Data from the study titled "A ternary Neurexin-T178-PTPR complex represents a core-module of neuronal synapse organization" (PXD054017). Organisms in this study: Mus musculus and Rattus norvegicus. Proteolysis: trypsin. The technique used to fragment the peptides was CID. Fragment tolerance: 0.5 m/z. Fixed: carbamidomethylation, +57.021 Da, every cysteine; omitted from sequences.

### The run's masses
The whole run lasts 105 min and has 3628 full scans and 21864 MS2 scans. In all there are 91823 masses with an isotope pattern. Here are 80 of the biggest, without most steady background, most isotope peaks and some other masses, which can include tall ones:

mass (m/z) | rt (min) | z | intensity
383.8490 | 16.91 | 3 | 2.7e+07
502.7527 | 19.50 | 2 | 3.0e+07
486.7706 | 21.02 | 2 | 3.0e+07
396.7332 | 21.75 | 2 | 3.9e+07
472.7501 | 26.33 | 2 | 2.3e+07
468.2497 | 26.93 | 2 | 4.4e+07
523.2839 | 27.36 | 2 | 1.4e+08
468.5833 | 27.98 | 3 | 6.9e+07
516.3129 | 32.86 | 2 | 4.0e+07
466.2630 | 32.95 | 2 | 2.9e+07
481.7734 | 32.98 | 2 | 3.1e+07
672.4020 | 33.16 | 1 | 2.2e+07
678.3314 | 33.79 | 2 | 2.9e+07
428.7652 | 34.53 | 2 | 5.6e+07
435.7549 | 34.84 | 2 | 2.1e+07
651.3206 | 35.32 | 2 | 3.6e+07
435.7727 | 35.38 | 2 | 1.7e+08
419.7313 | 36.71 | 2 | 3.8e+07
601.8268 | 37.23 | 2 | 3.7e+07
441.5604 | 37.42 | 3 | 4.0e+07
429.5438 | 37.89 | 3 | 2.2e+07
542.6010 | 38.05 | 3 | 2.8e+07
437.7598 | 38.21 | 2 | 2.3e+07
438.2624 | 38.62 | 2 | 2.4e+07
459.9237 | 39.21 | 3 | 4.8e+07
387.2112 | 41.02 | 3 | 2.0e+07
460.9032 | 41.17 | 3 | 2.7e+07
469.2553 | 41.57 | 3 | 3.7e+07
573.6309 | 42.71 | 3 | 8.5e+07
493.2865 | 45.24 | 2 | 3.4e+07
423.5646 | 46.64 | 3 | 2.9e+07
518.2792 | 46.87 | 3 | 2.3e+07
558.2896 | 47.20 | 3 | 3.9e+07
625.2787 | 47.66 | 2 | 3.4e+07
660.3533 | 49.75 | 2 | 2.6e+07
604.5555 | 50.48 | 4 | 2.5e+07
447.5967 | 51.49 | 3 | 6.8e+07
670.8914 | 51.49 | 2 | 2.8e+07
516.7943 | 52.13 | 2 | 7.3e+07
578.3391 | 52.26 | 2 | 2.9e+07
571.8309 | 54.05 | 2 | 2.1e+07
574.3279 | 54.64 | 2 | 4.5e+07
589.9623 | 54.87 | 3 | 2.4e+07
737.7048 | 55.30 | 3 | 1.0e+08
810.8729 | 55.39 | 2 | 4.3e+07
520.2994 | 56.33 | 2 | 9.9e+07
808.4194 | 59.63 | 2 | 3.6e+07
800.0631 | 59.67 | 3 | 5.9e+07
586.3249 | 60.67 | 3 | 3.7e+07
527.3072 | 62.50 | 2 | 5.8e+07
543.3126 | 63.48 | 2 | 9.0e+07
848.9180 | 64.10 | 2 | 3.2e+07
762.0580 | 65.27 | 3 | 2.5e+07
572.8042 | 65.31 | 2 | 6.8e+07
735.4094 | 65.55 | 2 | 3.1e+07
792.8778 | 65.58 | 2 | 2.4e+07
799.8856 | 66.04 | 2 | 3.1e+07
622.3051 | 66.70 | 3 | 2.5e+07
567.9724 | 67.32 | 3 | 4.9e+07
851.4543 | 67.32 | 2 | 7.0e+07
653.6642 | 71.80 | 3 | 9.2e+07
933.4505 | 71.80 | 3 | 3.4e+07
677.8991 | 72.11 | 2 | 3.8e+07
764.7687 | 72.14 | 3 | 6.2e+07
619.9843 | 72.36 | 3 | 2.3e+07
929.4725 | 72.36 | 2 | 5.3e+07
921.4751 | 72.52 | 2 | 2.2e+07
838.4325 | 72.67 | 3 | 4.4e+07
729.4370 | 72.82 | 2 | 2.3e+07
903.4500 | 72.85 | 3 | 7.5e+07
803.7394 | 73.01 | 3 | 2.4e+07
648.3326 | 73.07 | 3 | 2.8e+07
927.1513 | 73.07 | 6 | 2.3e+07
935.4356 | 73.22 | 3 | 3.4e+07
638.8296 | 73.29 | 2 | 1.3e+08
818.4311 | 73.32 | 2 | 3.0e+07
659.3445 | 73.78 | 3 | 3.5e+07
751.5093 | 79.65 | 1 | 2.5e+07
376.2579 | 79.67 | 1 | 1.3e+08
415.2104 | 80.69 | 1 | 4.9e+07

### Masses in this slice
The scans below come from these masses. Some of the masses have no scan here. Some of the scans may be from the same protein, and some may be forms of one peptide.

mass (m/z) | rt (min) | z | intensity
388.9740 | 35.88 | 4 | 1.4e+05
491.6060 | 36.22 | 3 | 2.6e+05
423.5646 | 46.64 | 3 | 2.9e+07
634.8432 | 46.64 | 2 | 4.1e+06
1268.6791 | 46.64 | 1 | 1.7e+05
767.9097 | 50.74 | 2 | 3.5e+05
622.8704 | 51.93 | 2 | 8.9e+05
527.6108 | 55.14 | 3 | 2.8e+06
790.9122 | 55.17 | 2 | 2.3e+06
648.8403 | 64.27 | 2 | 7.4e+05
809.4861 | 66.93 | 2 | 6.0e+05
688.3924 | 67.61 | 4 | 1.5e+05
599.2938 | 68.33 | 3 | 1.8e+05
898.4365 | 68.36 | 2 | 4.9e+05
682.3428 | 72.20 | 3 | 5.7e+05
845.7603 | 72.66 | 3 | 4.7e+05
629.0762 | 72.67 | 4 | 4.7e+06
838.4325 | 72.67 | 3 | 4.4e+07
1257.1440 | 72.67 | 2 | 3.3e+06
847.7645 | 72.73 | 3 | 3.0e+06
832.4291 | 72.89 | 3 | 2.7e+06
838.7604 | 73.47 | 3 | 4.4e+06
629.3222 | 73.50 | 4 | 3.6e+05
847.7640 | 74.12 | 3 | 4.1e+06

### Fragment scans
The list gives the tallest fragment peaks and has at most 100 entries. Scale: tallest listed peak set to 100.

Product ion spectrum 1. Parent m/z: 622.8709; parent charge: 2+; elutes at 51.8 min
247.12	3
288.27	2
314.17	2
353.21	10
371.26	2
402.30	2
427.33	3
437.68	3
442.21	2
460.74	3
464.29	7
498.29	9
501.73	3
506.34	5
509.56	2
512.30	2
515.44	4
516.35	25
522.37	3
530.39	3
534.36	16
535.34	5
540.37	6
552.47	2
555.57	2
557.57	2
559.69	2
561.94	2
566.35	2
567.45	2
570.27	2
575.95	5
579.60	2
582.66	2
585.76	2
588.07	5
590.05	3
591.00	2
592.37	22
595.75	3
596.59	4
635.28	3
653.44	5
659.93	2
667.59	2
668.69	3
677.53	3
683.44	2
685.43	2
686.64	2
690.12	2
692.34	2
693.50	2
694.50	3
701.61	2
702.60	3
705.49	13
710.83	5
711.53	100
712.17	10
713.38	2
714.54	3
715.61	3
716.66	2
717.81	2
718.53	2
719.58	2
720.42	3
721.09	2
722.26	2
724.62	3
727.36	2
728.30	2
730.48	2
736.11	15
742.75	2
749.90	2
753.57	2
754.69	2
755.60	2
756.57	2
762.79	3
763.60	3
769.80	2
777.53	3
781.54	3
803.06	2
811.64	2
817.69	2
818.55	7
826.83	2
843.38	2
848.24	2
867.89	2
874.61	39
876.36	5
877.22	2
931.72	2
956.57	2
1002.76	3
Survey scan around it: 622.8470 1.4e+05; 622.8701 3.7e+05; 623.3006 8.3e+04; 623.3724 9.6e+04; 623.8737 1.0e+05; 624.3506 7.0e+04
Likeliest peptide: (+27.99)-ITKYPVLINR (50%); else IT(+27.99)KYPVLINR (35%); else another sequence or form (15%)
Ion assignments for the first candidate:
m/z 402.30: y3
m/z 515.44: y4
m/z 711.53: y6
m/z 874.61: y7
m/z 1002.76: y8
m/z 371.26: b3
m/z 534.36: b4
m/z 730.48: b6
m/z 956.57: b8
m/z 498.29: y4-NH3
m/z 694.50: y6-NH3
m/z 353.21: b3-H2O
m/z 516.35: b4-H2O
m/z 506.34: a4
m/z 535.34: b4 isotope

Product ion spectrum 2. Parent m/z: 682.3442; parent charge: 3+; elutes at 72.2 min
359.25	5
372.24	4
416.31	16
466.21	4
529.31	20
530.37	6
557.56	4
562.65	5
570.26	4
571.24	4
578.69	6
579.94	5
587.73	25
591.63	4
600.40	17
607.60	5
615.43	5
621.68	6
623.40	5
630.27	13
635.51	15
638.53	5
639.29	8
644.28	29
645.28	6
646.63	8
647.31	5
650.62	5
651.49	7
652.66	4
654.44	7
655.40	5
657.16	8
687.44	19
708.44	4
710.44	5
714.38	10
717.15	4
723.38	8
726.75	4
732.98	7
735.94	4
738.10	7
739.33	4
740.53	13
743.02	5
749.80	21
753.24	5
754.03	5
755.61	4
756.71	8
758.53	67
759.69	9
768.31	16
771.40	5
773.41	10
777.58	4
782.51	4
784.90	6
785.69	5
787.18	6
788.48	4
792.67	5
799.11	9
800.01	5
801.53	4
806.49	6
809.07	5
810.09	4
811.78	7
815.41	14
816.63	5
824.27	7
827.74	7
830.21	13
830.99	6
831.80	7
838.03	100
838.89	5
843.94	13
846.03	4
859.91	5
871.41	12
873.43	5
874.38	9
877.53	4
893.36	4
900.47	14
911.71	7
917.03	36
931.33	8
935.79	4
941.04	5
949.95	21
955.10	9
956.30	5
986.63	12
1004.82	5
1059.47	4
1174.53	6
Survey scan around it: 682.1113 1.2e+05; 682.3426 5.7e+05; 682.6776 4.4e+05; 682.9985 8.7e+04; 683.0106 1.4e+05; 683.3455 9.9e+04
Likeliest peptide: SHGVEEEYQDLASALGLVK (99%)
Ion assignments:
m/z 359.25: y3
m/z 416.31: y4
m/z 529.31: y5
m/z 600.40: y6
m/z 687.44: y7
m/z 758.53: y8
m/z 871.41: y9
m/z 986.63: y10
m/z 639.29: b6
m/z 768.31: b7
m/z 931.33: b8
m/z 1059.47: b9
m/z 1174.53: b10
m/z 587.73: b10^2+
m/z 644.28: b11^2+
m/z 815.41: b15^2+
m/z 843.94: b16^2+
m/z 900.47: b17^2+
m/z 949.95: b18^2+
m/z 740.53: y8-H2O
m/z 635.51: b11-H2O^2+
m/z 714.38: b13-H2O^2+
m/z 749.80: b14-H2O^2+
m/z 759.69: y8 isotope

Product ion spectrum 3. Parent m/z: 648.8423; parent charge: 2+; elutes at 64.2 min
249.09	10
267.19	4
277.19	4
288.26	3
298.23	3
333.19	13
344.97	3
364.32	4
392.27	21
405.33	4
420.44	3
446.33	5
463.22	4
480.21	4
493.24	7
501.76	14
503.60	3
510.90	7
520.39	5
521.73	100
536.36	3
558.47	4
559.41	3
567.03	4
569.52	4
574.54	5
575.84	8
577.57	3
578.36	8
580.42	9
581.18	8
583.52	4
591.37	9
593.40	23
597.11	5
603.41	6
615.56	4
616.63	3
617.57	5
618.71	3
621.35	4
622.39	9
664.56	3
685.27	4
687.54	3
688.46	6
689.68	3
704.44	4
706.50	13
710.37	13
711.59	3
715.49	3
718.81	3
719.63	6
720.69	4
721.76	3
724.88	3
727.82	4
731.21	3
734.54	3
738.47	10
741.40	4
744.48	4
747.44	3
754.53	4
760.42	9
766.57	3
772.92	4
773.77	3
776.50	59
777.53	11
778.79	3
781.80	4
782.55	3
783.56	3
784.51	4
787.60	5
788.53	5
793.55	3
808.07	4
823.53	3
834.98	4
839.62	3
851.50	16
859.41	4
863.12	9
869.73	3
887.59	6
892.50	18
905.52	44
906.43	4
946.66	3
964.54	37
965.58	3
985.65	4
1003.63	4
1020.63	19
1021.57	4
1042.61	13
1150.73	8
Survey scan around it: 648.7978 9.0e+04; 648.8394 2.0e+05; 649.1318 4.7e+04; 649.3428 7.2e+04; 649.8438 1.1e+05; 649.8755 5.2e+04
Likeliest peptide: (+27.99)-LIHEGCLLWK (90%)
Ion assignments:
m/z 333.19: y2
m/z 446.33: y3
m/z 559.41: y4
m/z 776.50: y6
m/z 905.52: y7
m/z 1042.61: y8
m/z 521.73: y8^2+
m/z 392.27: b3
m/z 578.36: b5
m/z 738.47: b6
m/z 851.50: b7
m/z 964.54: b8
m/z 1150.73: b9
m/z 887.59: y7-H2O
m/z 946.66: b8-H2O
m/z 364.32: a3
m/z 710.37: a6
m/z 777.53: y6 isotope
m/z 906.43: y7 isotope
m/z 965.58: b8 isotope

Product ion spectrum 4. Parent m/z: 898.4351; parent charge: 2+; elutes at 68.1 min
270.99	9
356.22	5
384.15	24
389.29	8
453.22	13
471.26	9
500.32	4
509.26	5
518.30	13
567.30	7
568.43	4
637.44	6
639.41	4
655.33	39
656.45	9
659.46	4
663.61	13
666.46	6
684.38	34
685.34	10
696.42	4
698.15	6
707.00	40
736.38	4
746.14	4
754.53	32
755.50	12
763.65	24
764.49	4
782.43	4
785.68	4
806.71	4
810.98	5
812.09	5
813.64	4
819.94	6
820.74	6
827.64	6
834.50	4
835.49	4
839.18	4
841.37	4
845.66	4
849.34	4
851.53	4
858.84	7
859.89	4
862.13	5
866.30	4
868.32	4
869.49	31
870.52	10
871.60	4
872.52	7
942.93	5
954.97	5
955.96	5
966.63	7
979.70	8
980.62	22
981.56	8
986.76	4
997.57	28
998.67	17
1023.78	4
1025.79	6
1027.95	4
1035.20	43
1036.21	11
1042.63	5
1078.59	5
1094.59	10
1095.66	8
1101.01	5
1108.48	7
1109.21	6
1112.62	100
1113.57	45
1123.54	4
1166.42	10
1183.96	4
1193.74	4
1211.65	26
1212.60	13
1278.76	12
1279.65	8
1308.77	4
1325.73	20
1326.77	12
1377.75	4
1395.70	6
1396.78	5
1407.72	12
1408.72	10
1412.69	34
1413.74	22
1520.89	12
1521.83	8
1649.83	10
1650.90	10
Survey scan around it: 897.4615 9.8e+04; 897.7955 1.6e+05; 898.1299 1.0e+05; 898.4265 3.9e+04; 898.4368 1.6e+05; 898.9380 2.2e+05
Likeliest peptide: (+27.99)-ELLSNVDQDVHELEK (90%)
Ion assignments:
m/z 389.29: y3
m/z 518.30: y4
m/z 655.33: y5
m/z 754.53: y6
m/z 869.49: y7
m/z 997.57: y8
m/z 1112.62: y9
m/z 1211.65: y10
m/z 1325.73: y11
m/z 663.61: y11^2+
m/z 1412.69: y12
m/z 707.00: y12^2+
m/z 763.65: y13^2+
m/z 819.94: y14^2+
m/z 384.15: b3
m/z 471.26: b4
m/z 684.38: b6
m/z 1042.63: b9
m/z 1278.76: b11
m/z 1407.72: b12
m/z 1520.89: b13
m/z 1649.83: b14
m/z 500.32: y4-H2O
m/z 637.44: y5-H2O
m/z 736.38: y6-H2O
m/z 851.53: y7-H2O
m/z 980.62: y8-NH3
m/z 1094.59: y9-H2O
m/z 1308.77: y11-NH3
m/z 1395.70: y12-NH3
m/z 453.22: b4-H2O
m/z 567.30: b5-H2O
m/z 666.46: b6-H2O
m/z 782.43: b7-NH3
m/z 1123.54: b10-H2O
m/z 356.22: a3
m/z 685.34: b6 isotope
m/z 755.50: y6 isotope
m/z 870.52: y7 isotope
m/z 981.56: y8-NH3 isotope
m/z 998.67: y8 isotope
m/z 1095.66: y9-H2O isotope
m/z 1113.57: y9 isotope
m/z 1212.60: y10 isotope
m/z 1279.65: b11 isotope
m/z 1326.77: y11 isotope
m/z 1396.78: y12-NH3 isotope
m/z 1408.72: b12 isotope
m/z 1413.74: y12 isotope
m/z 1521.83: b13 isotope
m/z 1650.90: b14 isotope

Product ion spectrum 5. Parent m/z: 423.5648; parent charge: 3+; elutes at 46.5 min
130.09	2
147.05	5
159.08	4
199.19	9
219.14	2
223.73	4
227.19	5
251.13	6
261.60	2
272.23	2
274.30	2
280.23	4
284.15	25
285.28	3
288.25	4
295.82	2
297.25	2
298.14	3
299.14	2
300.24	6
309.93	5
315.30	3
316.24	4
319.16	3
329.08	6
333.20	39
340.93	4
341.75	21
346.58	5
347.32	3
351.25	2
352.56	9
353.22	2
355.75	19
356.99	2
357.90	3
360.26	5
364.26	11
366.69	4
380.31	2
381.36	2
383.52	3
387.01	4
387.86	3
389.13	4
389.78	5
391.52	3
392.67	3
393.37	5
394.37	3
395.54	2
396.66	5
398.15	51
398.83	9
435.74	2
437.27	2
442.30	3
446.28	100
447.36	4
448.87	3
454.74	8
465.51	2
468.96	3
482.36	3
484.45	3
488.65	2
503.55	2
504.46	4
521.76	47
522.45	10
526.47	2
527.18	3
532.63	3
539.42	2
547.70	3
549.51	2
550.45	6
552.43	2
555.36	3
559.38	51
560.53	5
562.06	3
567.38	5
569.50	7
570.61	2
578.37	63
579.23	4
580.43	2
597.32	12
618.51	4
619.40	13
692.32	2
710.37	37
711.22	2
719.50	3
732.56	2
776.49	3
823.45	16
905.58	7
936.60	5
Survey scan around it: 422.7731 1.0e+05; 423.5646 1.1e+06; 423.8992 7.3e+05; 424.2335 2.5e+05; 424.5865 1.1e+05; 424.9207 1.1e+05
Compared with scan 3, this peptide measures about 28.00 Da lighter. Recurring here: scan 3's y2, y3, y4, y6, y7 and y8^2+. Moved by the same mass: scan 3's b3 to 364.26, b6 to 710.37, b7 to 823.45, b8 to 936.60.
Likeliest peptide: LIHEGCLLWK (99%)
Ion assignments:
m/z 147.05: y1
m/z 333.20: y2
m/z 446.28: y3
m/z 559.38: y4
m/z 719.50: y5
m/z 360.26: y5^2+
m/z 776.49: y6
m/z 905.58: y7
m/z 521.76: y8^2+
m/z 578.37: y9^2+
m/z 227.19: b2
m/z 364.26: b3
m/z 710.37: b6
m/z 355.75: b6^2+
m/z 823.45: b7
m/z 936.60: b8
m/z 316.24: y2-NH3
m/z 199.19: a2
m/z 159.08: immonium W
m/z 447.36: y3 isotope
m/z 560.53: y4 isotope
m/z 711.22: b6 isotope

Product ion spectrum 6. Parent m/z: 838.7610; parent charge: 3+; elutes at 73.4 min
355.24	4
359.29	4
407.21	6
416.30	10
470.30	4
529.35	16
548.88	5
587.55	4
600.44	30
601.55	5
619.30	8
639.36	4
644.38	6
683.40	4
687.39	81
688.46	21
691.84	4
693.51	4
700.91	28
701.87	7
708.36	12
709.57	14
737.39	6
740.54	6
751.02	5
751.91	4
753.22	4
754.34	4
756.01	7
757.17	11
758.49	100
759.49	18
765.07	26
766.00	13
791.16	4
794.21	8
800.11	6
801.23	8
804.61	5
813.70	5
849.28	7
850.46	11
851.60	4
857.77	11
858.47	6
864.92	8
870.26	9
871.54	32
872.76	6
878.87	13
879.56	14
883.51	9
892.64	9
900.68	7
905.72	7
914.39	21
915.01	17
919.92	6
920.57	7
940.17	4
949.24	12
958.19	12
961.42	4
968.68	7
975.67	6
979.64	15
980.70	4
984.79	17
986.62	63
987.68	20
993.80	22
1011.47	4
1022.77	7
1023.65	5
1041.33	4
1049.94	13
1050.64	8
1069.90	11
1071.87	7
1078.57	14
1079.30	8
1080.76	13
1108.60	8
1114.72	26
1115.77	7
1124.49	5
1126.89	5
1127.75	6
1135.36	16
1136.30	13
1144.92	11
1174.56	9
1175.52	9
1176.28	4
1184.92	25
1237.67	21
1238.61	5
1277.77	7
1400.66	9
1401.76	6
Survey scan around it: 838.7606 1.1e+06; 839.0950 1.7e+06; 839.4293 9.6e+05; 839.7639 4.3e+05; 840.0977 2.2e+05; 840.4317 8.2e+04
Against scan 2, this peptide measures about 469.25 Da heavier. Recurring here: scan 2's y3, y4, y5, y6, y7, y8, y9 and y10. Shifted by that mass, divided by the ion's charge: that scan's b6 to 1108.60 (b10 here), b7 to 1237.67 (b11 here), b8 to 1400.66 (b12 here), b11^2+ to 878.87 (b15^2+ here), b15^2+ to 1049.94 (b19^2+ here).
Likeliest peptide: ILQN(+0.98)SHGVEEEYQDLASALGLVK (90%)
Ion assignments:
m/z 359.29: y3
m/z 416.30: y4
m/z 529.35: y5
m/z 600.44: y6
m/z 687.39: y7
m/z 758.49: y8
m/z 871.54: y9
m/z 986.62: y10
m/z 1114.72: y11
m/z 1277.77: y12
m/z 639.36: y12^2+
m/z 1080.76: y20^2+
m/z 1144.92: y21^2+
m/z 355.24: b3
m/z 470.30: b4
m/z 850.46: b8
m/z 1108.60: b10
m/z 1237.67: b11
m/z 619.30: b11^2+
m/z 1400.66: b12
m/z 700.91: b12^2+
m/z 765.07: b13^2+
m/z 878.87: b15^2+
m/z 914.39: b16^2+
m/z 958.19: b17^2+
m/z 993.80: b18^2+
m/z 1049.94: b19^2+
m/z 1078.57: b20^2+
m/z 1135.36: b21^2+
m/z 1184.92: b22^2+
m/z 740.54: y8-H2O
m/z 968.68: y10-H2O
m/z 979.64: y18^2+ or b9
m/z 601.55: y6 isotope
m/z 688.46: y7 isotope
m/z 759.49: y8 isotope
m/z 851.60: b8 isotope
m/z 987.68: y10 isotope
m/z 1115.77: y11 isotope
m/z 1238.61: b11 isotope
m/z 1401.76: b12 isotope

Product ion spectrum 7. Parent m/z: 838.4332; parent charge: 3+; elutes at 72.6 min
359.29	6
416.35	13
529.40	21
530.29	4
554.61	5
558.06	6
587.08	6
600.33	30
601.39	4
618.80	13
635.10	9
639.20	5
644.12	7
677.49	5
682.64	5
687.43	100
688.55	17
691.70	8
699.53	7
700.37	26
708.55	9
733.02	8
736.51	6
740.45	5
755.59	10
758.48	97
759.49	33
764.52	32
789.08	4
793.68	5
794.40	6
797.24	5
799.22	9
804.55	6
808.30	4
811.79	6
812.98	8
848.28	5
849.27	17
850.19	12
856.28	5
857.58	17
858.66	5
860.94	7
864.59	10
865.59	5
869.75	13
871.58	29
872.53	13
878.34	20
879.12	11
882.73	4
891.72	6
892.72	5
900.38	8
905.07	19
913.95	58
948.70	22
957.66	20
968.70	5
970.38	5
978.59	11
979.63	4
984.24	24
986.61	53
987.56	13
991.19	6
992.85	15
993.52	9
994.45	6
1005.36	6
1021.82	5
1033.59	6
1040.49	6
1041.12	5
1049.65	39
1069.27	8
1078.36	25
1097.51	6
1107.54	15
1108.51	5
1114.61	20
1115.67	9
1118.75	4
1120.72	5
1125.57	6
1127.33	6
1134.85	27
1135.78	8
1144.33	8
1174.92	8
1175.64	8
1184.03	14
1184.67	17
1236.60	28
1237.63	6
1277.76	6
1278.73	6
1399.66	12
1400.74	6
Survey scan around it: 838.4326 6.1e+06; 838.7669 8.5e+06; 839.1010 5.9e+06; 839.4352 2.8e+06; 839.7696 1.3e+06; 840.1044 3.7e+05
Relative to scan 6, this peptide measures about 0.98 Da lighter. The peaks in common include scan 6's y5, y6, y7, y8, y9, y10, y11 and y12.
Likeliest peptide: ILQNSHGVEEEYQDLASALGLVK (99%)
Ion assignments:
m/z 359.29: y3
m/z 416.35: y4
m/z 529.40: y5
m/z 600.33: y6
m/z 687.43: y7
m/z 758.48: y8
m/z 871.58: y9
m/z 986.61: y10
m/z 1114.61: y11
m/z 558.06: y11^2+
m/z 1277.76: y12
m/z 1144.33: y21^2+
m/z 978.59: b9
m/z 1107.54: b10
m/z 1236.60: b11
m/z 618.80: b11^2+
m/z 1399.66: b12
m/z 700.37: b12^2+
m/z 764.52: b13^2+
m/z 878.34: b15^2+
m/z 913.95: b16^2+
m/z 957.66: b17^2+
m/z 992.85: b18^2+
m/z 1049.65: b19^2+
m/z 1078.36: b20^2+
m/z 1134.85: b21^2+
m/z 1184.03: b22^2+
m/z 740.45: y8-H2O
m/z 755.59: b13-H2O^2+
m/z 905.07: b16-H2O^2+
m/z 530.29: y5 isotope
m/z 601.39: y6 isotope
m/z 688.55: y7 isotope
m/z 759.49: y8 isotope
m/z 872.53: y9 isotope
m/z 987.56: y10 isotope
m/z 1108.51: b10 isotope
m/z 1115.67: y11 isotope
m/z 1237.63: b11 isotope
m/z 1278.73: y12 isotope
m/z 1400.74: b12 isotope

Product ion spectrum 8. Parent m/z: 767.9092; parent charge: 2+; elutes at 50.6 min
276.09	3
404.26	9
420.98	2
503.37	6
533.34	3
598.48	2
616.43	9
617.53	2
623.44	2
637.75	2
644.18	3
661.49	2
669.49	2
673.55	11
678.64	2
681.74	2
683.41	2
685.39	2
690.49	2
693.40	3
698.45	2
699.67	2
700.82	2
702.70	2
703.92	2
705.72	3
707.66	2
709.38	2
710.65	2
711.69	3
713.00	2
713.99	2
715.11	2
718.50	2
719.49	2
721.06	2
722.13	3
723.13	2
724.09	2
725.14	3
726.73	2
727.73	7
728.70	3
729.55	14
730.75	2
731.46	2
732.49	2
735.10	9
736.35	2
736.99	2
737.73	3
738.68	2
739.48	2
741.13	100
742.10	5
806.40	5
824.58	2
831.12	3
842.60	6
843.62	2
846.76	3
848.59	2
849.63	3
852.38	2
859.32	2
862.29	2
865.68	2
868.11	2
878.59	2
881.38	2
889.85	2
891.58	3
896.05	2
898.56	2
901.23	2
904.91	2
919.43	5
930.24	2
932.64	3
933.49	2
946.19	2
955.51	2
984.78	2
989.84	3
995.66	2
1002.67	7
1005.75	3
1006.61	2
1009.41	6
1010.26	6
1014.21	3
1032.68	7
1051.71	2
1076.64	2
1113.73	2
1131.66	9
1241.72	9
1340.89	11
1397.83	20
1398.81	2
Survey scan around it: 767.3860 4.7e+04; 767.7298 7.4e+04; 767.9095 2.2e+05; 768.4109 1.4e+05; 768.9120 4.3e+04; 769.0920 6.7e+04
Likeliest peptide: HGVQE(-18.01)CILLVTQR (90%)
Ion assignments:
m/z 503.37: y4
m/z 616.43: y5
m/z 729.55: y6
m/z 842.60: y7
m/z 1002.67: y8
m/z 1241.72: y10
m/z 1340.89: y11
m/z 1397.83: y12
m/z 533.34: b5
m/z 693.40: b6
m/z 806.40: b7
m/z 919.43: b8
m/z 1032.68: b9
m/z 1131.66: b10
m/z 598.48: y5-H2O
m/z 824.58: y7-H2O
m/z 404.26: y3 or b4-H2O
m/z 617.53: y5 isotope
m/z 843.62: y7 isotope
m/z 1398.81: y12 isotope

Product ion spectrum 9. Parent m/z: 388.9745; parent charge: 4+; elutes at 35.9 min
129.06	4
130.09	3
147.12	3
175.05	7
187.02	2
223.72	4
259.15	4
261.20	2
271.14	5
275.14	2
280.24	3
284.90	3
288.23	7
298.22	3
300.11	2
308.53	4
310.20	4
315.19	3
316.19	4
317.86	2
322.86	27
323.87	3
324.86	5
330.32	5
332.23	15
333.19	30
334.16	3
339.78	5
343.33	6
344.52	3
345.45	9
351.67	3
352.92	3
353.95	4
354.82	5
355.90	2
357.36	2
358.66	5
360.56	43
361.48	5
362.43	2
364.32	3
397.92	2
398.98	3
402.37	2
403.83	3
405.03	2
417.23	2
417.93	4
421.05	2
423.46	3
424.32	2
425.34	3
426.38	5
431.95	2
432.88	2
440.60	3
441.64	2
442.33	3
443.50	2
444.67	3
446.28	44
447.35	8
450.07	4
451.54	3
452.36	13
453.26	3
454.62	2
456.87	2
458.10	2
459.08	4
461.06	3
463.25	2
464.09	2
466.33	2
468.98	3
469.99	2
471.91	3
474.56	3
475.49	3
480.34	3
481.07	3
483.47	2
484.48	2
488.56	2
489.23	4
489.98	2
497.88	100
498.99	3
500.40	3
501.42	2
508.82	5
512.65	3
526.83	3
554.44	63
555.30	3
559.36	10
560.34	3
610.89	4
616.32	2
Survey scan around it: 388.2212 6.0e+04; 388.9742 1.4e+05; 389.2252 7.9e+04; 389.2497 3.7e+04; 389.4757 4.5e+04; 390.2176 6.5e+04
Against scan 5, the neutral mass is about 284.20 Da heavier. Recurring here: that scan's y1, y2, y3, y4 and y5^2+. Shifted by that mass, divided by the ion's charge: that scan's b6^2+ to 497.88 (b8^2+ here).
Likeliest peptide: RKLIHEGCLLWK (99%)
Ion assignments:
m/z 147.12: y1
m/z 333.19: y2
m/z 446.28: y3
m/z 559.36: y4
m/z 360.56: y5^2+
m/z 497.88: b8^2+
m/z 332.23: b8^3+
m/z 554.44: b9^2+
m/z 447.35: y3 isotope
m/z 560.34: y4 isotope

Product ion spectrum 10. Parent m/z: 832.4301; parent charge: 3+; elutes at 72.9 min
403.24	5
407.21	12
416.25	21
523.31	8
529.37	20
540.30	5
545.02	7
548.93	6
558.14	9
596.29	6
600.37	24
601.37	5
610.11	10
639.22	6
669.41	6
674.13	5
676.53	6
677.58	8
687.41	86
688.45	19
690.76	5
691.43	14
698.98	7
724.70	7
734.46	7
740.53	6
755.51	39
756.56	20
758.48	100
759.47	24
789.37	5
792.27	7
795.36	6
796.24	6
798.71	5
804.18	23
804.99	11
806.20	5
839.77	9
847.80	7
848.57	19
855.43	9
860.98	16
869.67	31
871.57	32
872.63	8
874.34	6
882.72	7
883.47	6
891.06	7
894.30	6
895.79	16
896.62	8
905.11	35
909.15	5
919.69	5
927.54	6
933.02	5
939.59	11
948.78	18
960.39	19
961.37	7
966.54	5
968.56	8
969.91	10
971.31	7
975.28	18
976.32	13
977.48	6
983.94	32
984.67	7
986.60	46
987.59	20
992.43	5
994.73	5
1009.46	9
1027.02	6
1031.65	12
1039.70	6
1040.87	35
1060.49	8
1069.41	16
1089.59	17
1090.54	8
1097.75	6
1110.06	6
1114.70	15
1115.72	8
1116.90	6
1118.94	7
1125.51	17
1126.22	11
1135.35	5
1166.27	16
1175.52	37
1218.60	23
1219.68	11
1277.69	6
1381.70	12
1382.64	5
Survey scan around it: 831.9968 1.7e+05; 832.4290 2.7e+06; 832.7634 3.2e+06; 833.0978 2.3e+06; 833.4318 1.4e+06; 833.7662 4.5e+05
Likeliest peptide: ILQNSHGVE(-18.01)EEYQDLASALGLVK (25%); else ILQNS(-18.01)HGVEEEYQDLASALGLVK (25%); else ILQNSHGVEE(-18.01)EYQDLASALGLVK (25%); else ILQNSHGVEEE(-18.01)YQDLASALGLVK (5%); else another sequence or form (20%)
Ion assignments for the first candidate:
m/z 416.25: y4
m/z 529.37: y5
m/z 600.37: y6
m/z 687.41: y7
m/z 758.48: y8
m/z 871.57: y9
m/z 986.60: y10
m/z 1114.70: y11
m/z 558.14: y11^2+
m/z 1277.69: y12
m/z 960.39: b9
m/z 1089.59: b10
m/z 1218.60: b11
m/z 610.11: b11^2+
m/z 1381.70: b12
m/z 691.43: b12^2+
m/z 755.51: b13^2+
m/z 869.67: b15^2+
m/z 905.11: b16^2+
m/z 948.78: b17^2+
m/z 983.94: b18^2+
m/z 1040.87: b19^2+
m/z 1069.41: b20^2+
m/z 1125.51: b21^2+
m/z 1175.52: b22^2+
m/z 669.41: y7-H2O
m/z 740.53: y8-H2O
m/z 968.56: y10-H2O
m/z 939.59: b17-H2O^2+
m/z 1031.65: b19-H2O^2+
m/z 1166.27: b22-H2O^2+
m/z 1060.49: b20-NH3^2+ or b20-H2O^2+
m/z 601.37: y6 isotope
m/z 688.45: y7 isotope
m/z 759.47: y8 isotope
m/z 872.63: y9 isotope
m/z 961.37: b9 isotope
m/z 987.59: y10 isotope
m/z 1090.54: b10 isotope
m/z 1115.72: y11 isotope
m/z 1219.68: b11 isotope
m/z 1382.64: b12 isotope

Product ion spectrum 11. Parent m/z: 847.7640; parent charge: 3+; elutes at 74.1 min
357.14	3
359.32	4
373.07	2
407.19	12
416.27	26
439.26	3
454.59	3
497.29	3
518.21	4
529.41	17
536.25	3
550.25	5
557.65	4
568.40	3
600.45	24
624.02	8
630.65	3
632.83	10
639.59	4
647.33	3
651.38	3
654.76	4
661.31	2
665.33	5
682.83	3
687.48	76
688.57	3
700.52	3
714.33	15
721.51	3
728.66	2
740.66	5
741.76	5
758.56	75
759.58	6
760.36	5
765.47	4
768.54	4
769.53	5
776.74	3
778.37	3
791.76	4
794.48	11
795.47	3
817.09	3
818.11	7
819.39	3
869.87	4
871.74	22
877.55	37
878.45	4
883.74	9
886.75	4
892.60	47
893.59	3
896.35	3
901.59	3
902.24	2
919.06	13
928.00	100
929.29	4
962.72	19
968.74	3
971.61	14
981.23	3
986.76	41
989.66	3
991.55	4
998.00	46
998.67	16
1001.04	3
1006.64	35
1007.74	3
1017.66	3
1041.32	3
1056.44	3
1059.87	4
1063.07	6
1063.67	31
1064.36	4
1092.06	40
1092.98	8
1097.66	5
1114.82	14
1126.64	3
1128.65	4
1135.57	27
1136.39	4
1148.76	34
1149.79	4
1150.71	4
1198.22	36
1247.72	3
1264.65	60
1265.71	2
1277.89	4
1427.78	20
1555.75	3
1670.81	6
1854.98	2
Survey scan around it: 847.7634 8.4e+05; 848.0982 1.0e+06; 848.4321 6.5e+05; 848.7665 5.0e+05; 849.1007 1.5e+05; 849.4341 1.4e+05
Relative to scan 7, this peptide measures about 27.99 Da heavier. The peaks in common include that scan's y5, y6, y7, y8, y9, y10, y11 and y12. Shifted by that mass, divided by the ion's charge: scan 7's b9 to 1006.64, b10 to 1135.57, b11 to 1264.65, b11^2+ to 632.83, b12 to 1427.78.
Likeliest peptide: (+27.99)-ILQNSHGVEEEYQDLASALGLVK (60%); else ILQNS(+27.99)HGVEEEYQDLASALGLVK (15%); else another sequence or form (25%)
Ion assignments for the first candidate:
m/z 359.32: y3
m/z 416.27: y4
m/z 529.41: y5
m/z 600.45: y6
m/z 687.48: y7
m/z 758.56: y8
m/z 871.74: y9
m/z 986.76: y10
m/z 1114.82: y11
m/z 1277.89: y12
m/z 639.59: y12^2+
m/z 768.54: y14^2+
m/z 497.29: b4
m/z 721.51: b6
m/z 877.55: b8
m/z 439.26: b8^2+
m/z 1006.64: b9
m/z 1135.57: b10
m/z 568.40: b10^2+
m/z 1264.65: b11
m/z 632.83: b11^2+
m/z 1427.78: b12
m/z 714.33: b12^2+
m/z 1555.75: b13
m/z 1670.81: b14
m/z 892.60: b15^2+
m/z 1854.98: b16
m/z 928.00: b16^2+
m/z 971.61: b17^2+
m/z 1063.67: b19^2+
m/z 1092.06: b20^2+
m/z 1148.76: b21^2+
m/z 1198.22: b22^2+
m/z 968.74: y10-H2O
m/z 1097.66: y11-NH3
m/z 883.74: b15-H2O^2+
m/z 919.06: b16-H2O^2+
m/z 962.72: b17-H2O^2+
m/z 998.00: b18-H2O^2+
m/z 688.57: y7 isotope
m/z 759.58: y8 isotope
m/z 878.45: b8 isotope
m/z 1007.74: b9 isotope
m/z 1136.39: b10 isotope
m/z 1265.71: b11 isotope

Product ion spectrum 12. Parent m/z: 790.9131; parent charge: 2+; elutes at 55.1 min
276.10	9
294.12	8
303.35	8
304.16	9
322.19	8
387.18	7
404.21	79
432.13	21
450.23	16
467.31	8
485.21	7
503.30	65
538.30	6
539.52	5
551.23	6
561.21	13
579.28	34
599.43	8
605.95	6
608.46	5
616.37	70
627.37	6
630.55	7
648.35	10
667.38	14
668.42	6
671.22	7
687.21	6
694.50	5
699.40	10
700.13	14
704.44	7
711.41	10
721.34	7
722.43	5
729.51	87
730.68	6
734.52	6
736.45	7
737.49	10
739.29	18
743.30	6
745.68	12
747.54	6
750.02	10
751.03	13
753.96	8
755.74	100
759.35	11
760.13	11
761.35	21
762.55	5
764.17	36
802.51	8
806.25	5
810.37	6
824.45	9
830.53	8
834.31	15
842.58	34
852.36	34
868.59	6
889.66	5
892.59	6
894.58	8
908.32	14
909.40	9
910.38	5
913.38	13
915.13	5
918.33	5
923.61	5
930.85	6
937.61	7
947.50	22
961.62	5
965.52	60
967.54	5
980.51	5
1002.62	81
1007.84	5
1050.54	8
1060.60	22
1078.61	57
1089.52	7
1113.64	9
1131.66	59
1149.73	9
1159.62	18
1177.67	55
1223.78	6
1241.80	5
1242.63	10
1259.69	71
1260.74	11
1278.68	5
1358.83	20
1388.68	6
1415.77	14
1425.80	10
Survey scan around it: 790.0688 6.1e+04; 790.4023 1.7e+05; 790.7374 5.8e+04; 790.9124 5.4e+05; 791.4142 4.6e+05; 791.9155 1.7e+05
Compared with scan 8, the neutral mass is about 46.01 Da heavier. Recurring here: that scan's y4, y5, y6, y7 and y8. Moved by the same mass: scan 8's b5 to 579.28, b6 to 739.29, b7 to 852.36, b8 to 965.52, b9 to 1078.61.
Likeliest peptide: (+27.99)-HGVQECILLVTQR (85%); else another sequence or form (15%)
Ion assignments:
m/z 303.35: y2
m/z 404.21: y3
m/z 503.30: y4
m/z 616.37: y5
m/z 729.51: y6
m/z 842.58: y7
m/z 1002.62: y8
m/z 1131.66: y9
m/z 1259.69: y10
m/z 630.55: y10^2+
m/z 1358.83: y11
m/z 1415.77: y12
m/z 322.19: b3
m/z 450.23: b4
m/z 579.28: b5
m/z 739.29: b6
m/z 852.36: b7
m/z 965.52: b8
m/z 1078.61: b9
m/z 1177.67: b10
m/z 1278.68: b11
m/z 387.18: y3-NH3
m/z 599.43: y5-NH3
m/z 1113.64: y9-H2O
m/z 1242.63: y10-NH3
m/z 699.40: y12-H2O^2+
m/z 304.16: b3-H2O
m/z 432.13: b4-H2O
m/z 561.21: b5-H2O
m/z 721.34: b6-H2O
m/z 834.31: b7-H2O
m/z 947.50: b8-H2O
m/z 1060.60: b9-H2O
m/z 1159.62: b10-H2O
m/z 1388.68: b12-H2O
m/z 294.12: a3
m/z 551.23: a5
m/z 1050.54: a9
m/z 711.41: y6-H2O or a6
m/z 730.68: y6 isotope
m/z 1260.74: y10 isotope

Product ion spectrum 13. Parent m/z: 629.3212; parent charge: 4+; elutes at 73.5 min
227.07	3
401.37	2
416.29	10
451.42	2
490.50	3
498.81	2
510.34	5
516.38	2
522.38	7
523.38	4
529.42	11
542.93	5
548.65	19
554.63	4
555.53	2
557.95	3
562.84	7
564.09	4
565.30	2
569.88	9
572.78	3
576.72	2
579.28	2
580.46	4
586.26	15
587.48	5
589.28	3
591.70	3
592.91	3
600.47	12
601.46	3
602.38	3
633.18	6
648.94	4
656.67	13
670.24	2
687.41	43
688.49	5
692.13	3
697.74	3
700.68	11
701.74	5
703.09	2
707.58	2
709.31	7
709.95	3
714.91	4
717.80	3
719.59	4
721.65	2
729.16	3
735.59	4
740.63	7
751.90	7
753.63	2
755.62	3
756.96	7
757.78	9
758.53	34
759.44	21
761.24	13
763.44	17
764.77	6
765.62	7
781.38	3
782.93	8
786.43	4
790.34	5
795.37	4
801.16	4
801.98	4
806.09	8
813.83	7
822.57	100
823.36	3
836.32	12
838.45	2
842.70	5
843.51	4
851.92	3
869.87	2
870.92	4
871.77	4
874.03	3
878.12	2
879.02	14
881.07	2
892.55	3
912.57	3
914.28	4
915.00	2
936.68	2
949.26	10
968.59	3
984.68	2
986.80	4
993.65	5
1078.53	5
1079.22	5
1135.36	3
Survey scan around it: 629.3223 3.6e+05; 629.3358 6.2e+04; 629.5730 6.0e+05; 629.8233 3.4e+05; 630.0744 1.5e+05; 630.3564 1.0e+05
Same neutral mass as scan 6, in a different charge state and at about the same time. Shared peaks include that scan's b12^2+, b15^2+, y4, y5, y6, y7 and y8.
Likeliest peptide: ILQN(+0.98)SHGVEEEYQDLASALGLVK (65%); else ILQ(+0.98)NSHGVEEEYQDLASALGLVK (25%); else another sequence or form (10%)
Ion assignments for the first candidate:
m/z 416.29: y4
m/z 529.42: y5
m/z 600.47: y6
m/z 687.41: y7
m/z 758.53: y8
m/z 763.44: y21^3+
m/z 700.68: b12^2+
m/z 822.57: b14^2+
m/z 879.02: b15^2+
m/z 968.59: y10-H2O
m/z 949.26: b17-H2O^2+
m/z 601.46: y6 isotope
m/z 688.49: y7 isotope
m/z 759.44: y8 isotope

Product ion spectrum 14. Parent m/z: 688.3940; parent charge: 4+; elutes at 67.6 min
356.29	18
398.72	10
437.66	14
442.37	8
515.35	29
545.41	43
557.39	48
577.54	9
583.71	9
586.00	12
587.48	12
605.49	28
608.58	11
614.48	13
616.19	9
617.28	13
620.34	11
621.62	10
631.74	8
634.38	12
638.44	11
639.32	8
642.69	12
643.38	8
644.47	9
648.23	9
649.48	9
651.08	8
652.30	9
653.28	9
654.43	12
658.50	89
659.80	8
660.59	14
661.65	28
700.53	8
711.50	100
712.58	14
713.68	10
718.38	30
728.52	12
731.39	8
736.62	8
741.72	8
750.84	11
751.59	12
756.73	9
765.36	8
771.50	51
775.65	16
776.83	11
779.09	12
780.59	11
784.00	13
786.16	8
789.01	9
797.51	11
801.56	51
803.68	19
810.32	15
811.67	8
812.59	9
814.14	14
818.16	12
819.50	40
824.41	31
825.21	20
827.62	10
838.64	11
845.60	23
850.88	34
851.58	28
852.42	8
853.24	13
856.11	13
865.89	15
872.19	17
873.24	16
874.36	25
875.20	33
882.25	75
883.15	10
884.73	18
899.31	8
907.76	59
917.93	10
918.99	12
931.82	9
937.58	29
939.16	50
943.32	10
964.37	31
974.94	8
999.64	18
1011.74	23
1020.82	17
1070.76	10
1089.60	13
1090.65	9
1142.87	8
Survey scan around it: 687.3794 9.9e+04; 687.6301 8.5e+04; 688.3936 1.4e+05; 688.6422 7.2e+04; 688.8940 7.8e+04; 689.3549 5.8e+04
Likeliest peptide: HGVQECILLVTQRITKYPVLINR (99%)
Ion assignments:
m/z 515.35: y4
m/z 614.48: y5
m/z 711.50: y6
m/z 801.56: y13^2+
m/z 850.88: y14^2+
m/z 907.76: y15^2+
m/z 964.37: y16^2+
m/z 937.58: b8
m/z 875.20: b15^2+
m/z 939.16: b16^2+
m/z 356.29: b6^2+ or y6^2+
m/z 824.41: b7 or b14^2+
m/z 1020.82: y17^2+ or b17^2+
m/z 712.58: y6 isotope

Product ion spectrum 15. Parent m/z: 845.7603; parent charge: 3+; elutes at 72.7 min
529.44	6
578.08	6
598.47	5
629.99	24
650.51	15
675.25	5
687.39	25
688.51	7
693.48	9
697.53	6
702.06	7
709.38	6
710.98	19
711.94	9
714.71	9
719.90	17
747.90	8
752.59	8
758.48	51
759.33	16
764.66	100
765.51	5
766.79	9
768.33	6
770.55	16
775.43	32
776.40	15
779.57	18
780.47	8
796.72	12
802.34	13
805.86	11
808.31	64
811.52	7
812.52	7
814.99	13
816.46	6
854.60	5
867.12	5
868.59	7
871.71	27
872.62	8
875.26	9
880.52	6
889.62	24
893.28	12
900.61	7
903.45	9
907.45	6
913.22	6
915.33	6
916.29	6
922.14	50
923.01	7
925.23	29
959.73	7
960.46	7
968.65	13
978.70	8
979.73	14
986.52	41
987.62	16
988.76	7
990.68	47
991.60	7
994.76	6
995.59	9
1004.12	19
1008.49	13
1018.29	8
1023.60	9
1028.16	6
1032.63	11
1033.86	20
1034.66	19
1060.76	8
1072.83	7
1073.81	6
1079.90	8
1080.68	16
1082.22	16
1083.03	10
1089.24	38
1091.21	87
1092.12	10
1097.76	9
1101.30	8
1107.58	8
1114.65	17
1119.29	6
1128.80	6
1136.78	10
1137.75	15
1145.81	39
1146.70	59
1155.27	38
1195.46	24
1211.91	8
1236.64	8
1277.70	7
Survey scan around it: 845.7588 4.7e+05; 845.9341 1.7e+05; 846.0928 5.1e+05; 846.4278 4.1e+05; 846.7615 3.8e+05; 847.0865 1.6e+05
Relative to scan 7, this peptide measures about 21.98 Da heavier. Recurring here: that scan's b10, y5, y7, y8, y9, y10, y11 and y12. Shifted by that mass, divided by the ion's charge: that scan's b11^2+ to 629.99, b13^2+ to 775.43, b15^2+ to 889.62, b16^2+ to 925.23, b18^2+ to 1004.12.
Likeliest peptide: ILQNSHGVEEEYQDLASALGLVK plus a sodium ion in place of a proton (+21.982 Da), site not determined (90%)
Ion assignments:
m/z 529.44: y5
m/z 687.39: y7
m/z 758.48: y8
m/z 871.71: y9
m/z 986.52: y10
m/z 1114.65: y11
m/z 1277.70: y12
m/z 779.57: y14^2+
m/z 922.14: y17^2+
m/z 990.68: y18^2+
m/z 1091.21: y20^2+
m/z 1155.27: y21^2+
m/z 808.31: y22^3+
m/z 693.48: b6
m/z 1107.58: b10
m/z 629.99: b11^2+
m/z 775.43: b13^2+
m/z 889.62: b15^2+
m/z 925.23: b16^2+
m/z 1004.12: b18^2+
m/z 1089.24: b20^2+
m/z 1145.81: b21^2+
m/z 960.46: b9-H2O
m/z 770.55: y14-H2O^2+ or y21^3+
m/z 968.65: b17^2+ or y10-H2O
m/z 688.51: y7 isotope
m/z 759.33: y8 isotope
m/z 872.62: y9 isotope
m/z 987.62: y10 isotope

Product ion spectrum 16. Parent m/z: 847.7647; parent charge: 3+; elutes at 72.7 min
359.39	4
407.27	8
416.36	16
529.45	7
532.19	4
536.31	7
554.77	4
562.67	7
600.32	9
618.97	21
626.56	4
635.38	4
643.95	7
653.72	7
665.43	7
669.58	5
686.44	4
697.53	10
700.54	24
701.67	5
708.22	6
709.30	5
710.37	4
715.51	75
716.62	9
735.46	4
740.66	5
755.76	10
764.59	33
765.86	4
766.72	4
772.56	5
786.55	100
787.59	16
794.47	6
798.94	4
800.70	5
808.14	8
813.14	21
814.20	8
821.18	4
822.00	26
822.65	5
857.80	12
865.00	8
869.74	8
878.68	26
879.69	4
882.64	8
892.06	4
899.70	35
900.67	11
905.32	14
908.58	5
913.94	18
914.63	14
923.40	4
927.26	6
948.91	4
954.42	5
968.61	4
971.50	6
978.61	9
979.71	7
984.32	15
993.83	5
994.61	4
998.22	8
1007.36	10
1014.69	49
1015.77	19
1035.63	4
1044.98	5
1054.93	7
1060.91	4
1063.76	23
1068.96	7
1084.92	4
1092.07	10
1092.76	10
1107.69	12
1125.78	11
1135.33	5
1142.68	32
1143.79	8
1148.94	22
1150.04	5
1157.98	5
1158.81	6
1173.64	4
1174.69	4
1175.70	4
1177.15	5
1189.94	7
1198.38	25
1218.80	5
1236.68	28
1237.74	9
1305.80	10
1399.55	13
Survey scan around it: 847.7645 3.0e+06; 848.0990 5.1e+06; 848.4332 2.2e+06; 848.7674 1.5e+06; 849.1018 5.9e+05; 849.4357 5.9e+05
Against scan 7, this peptide measures about 27.99 Da heavier. The peaks in common include that scan's b11^2+, b12^2+, b13^2+, b15^2+, b16^2+, y3, y4 and y5. Shifted by that mass, divided by the ion's charge: that scan's b17^2+ to 971.50, b19^2+ to 1063.76, b20^2+ to 1092.07, b22^2+ to 1198.38, y7 to 715.51.
Likeliest peptide: ILQNSHGVEEEYQDLAS(+27.99)ALGLVK (90%)
Ion assignments:
m/z 359.39: y3
m/z 416.36: y4
m/z 529.45: y5
m/z 715.51: y7
m/z 786.55: y8
m/z 899.70: y9
m/z 1014.69: y10
m/z 1142.68: y11
m/z 1305.80: y12
m/z 978.61: b9
m/z 1107.69: b10
m/z 1236.68: b11
m/z 618.97: b11^2+
m/z 700.54: b12^2+
m/z 764.59: b13^2+
m/z 822.00: b14^2+
m/z 878.68: b15^2+
m/z 913.94: b16^2+
m/z 971.50: b17^2+
m/z 1007.36: b18^2+
m/z 1063.76: b19^2+
m/z 1092.07: b20^2+
m/z 1198.38: b22^2+
m/z 697.53: y7-H2O
m/z 882.64: y9-NH3
m/z 813.14: b14-H2O^2+
m/z 716.62: y7 isotope
m/z 787.59: y8 isotope
m/z 900.67: y9 isotope
m/z 979.71: b9 isotope
m/z 1015.77: y10 isotope
m/z 1143.79: y11 isotope
m/z 1237.74: b11 isotope

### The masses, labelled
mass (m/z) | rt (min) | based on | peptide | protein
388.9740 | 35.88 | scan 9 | RKLIHEGCLLWK | Arhgef2
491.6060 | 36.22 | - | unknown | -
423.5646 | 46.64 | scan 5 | LIHEGCLLWK | Arhgef2
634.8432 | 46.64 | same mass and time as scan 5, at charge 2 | LIHEGCLLWK | Arhgef2
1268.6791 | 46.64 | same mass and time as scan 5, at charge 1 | LIHEGCLLWK | Arhgef2
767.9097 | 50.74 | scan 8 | HGVQE(-18.01)CILLVTQR | Arhgef2
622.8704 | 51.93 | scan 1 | (+27.99)-ITKYPVLINR (site uncertain) | Arhgef2
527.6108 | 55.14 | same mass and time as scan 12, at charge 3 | (+27.99)-HGVQECILLVTQR | Arhgef2
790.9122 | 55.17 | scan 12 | (+27.99)-HGVQECILLVTQR | Arhgef2
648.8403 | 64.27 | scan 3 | (+27.99)-LIHEGCLLWK | Arhgef2
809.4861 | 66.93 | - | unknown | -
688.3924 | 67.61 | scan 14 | HGVQECILLVTQRITKYPVLINR | Arhgef2
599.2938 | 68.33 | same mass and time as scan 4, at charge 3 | (+27.99)-ELLSNVDQDVHELEK | Arhgef2
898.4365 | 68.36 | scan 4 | (+27.99)-ELLSNVDQDVHELEK | Arhgef2
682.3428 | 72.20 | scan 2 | SHGVEEEYQDLASALGLVK | Arhgef2
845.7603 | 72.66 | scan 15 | ILQNSHGVEEEYQDLASALGLVK and a sodium ion in place of a proton (+21.982 Da), position not fixed by the fragments | Arhgef2
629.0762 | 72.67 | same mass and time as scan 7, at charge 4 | ILQNSHGVEEEYQDLASALGLVK | Arhgef2
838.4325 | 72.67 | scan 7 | ILQNSHGVEEEYQDLASALGLVK | Arhgef2
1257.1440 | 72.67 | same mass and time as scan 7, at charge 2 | ILQNSHGVEEEYQDLASALGLVK | Arhgef2
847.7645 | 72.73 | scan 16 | ILQNSHGVEEEYQDLAS(+27.99)ALGLVK | Arhgef2
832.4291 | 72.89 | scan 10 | ILQNSHGVE(-18.01)EEYQDLASALGLVK (site uncertain) | Arhgef2
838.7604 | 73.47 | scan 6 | ILQN(+0.98)SHGVEEEYQDLASALGLVK | Arhgef2
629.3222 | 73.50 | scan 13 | ILQN(+0.98)SHGVEEEYQDLASALGLVK (site uncertain) | Arhgef2
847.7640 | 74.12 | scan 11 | (+27.99)-ILQNSHGVEEEYQDLASALGLVK (uncertain) | Arhgef2, if the peptide is right

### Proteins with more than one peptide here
- Scans 1, 2, 3, 4, 5, 6, 7, 8, 9, 10, 12, 13, 14, 15 and 16: 8 peptides of Rho guanine nucleotide exchange factor 2 (Arhgef2, Q60875, Mus musculus). These scans cover residues 379-439 and 472-483 of its 985 residues. Scan 11 may belong here too.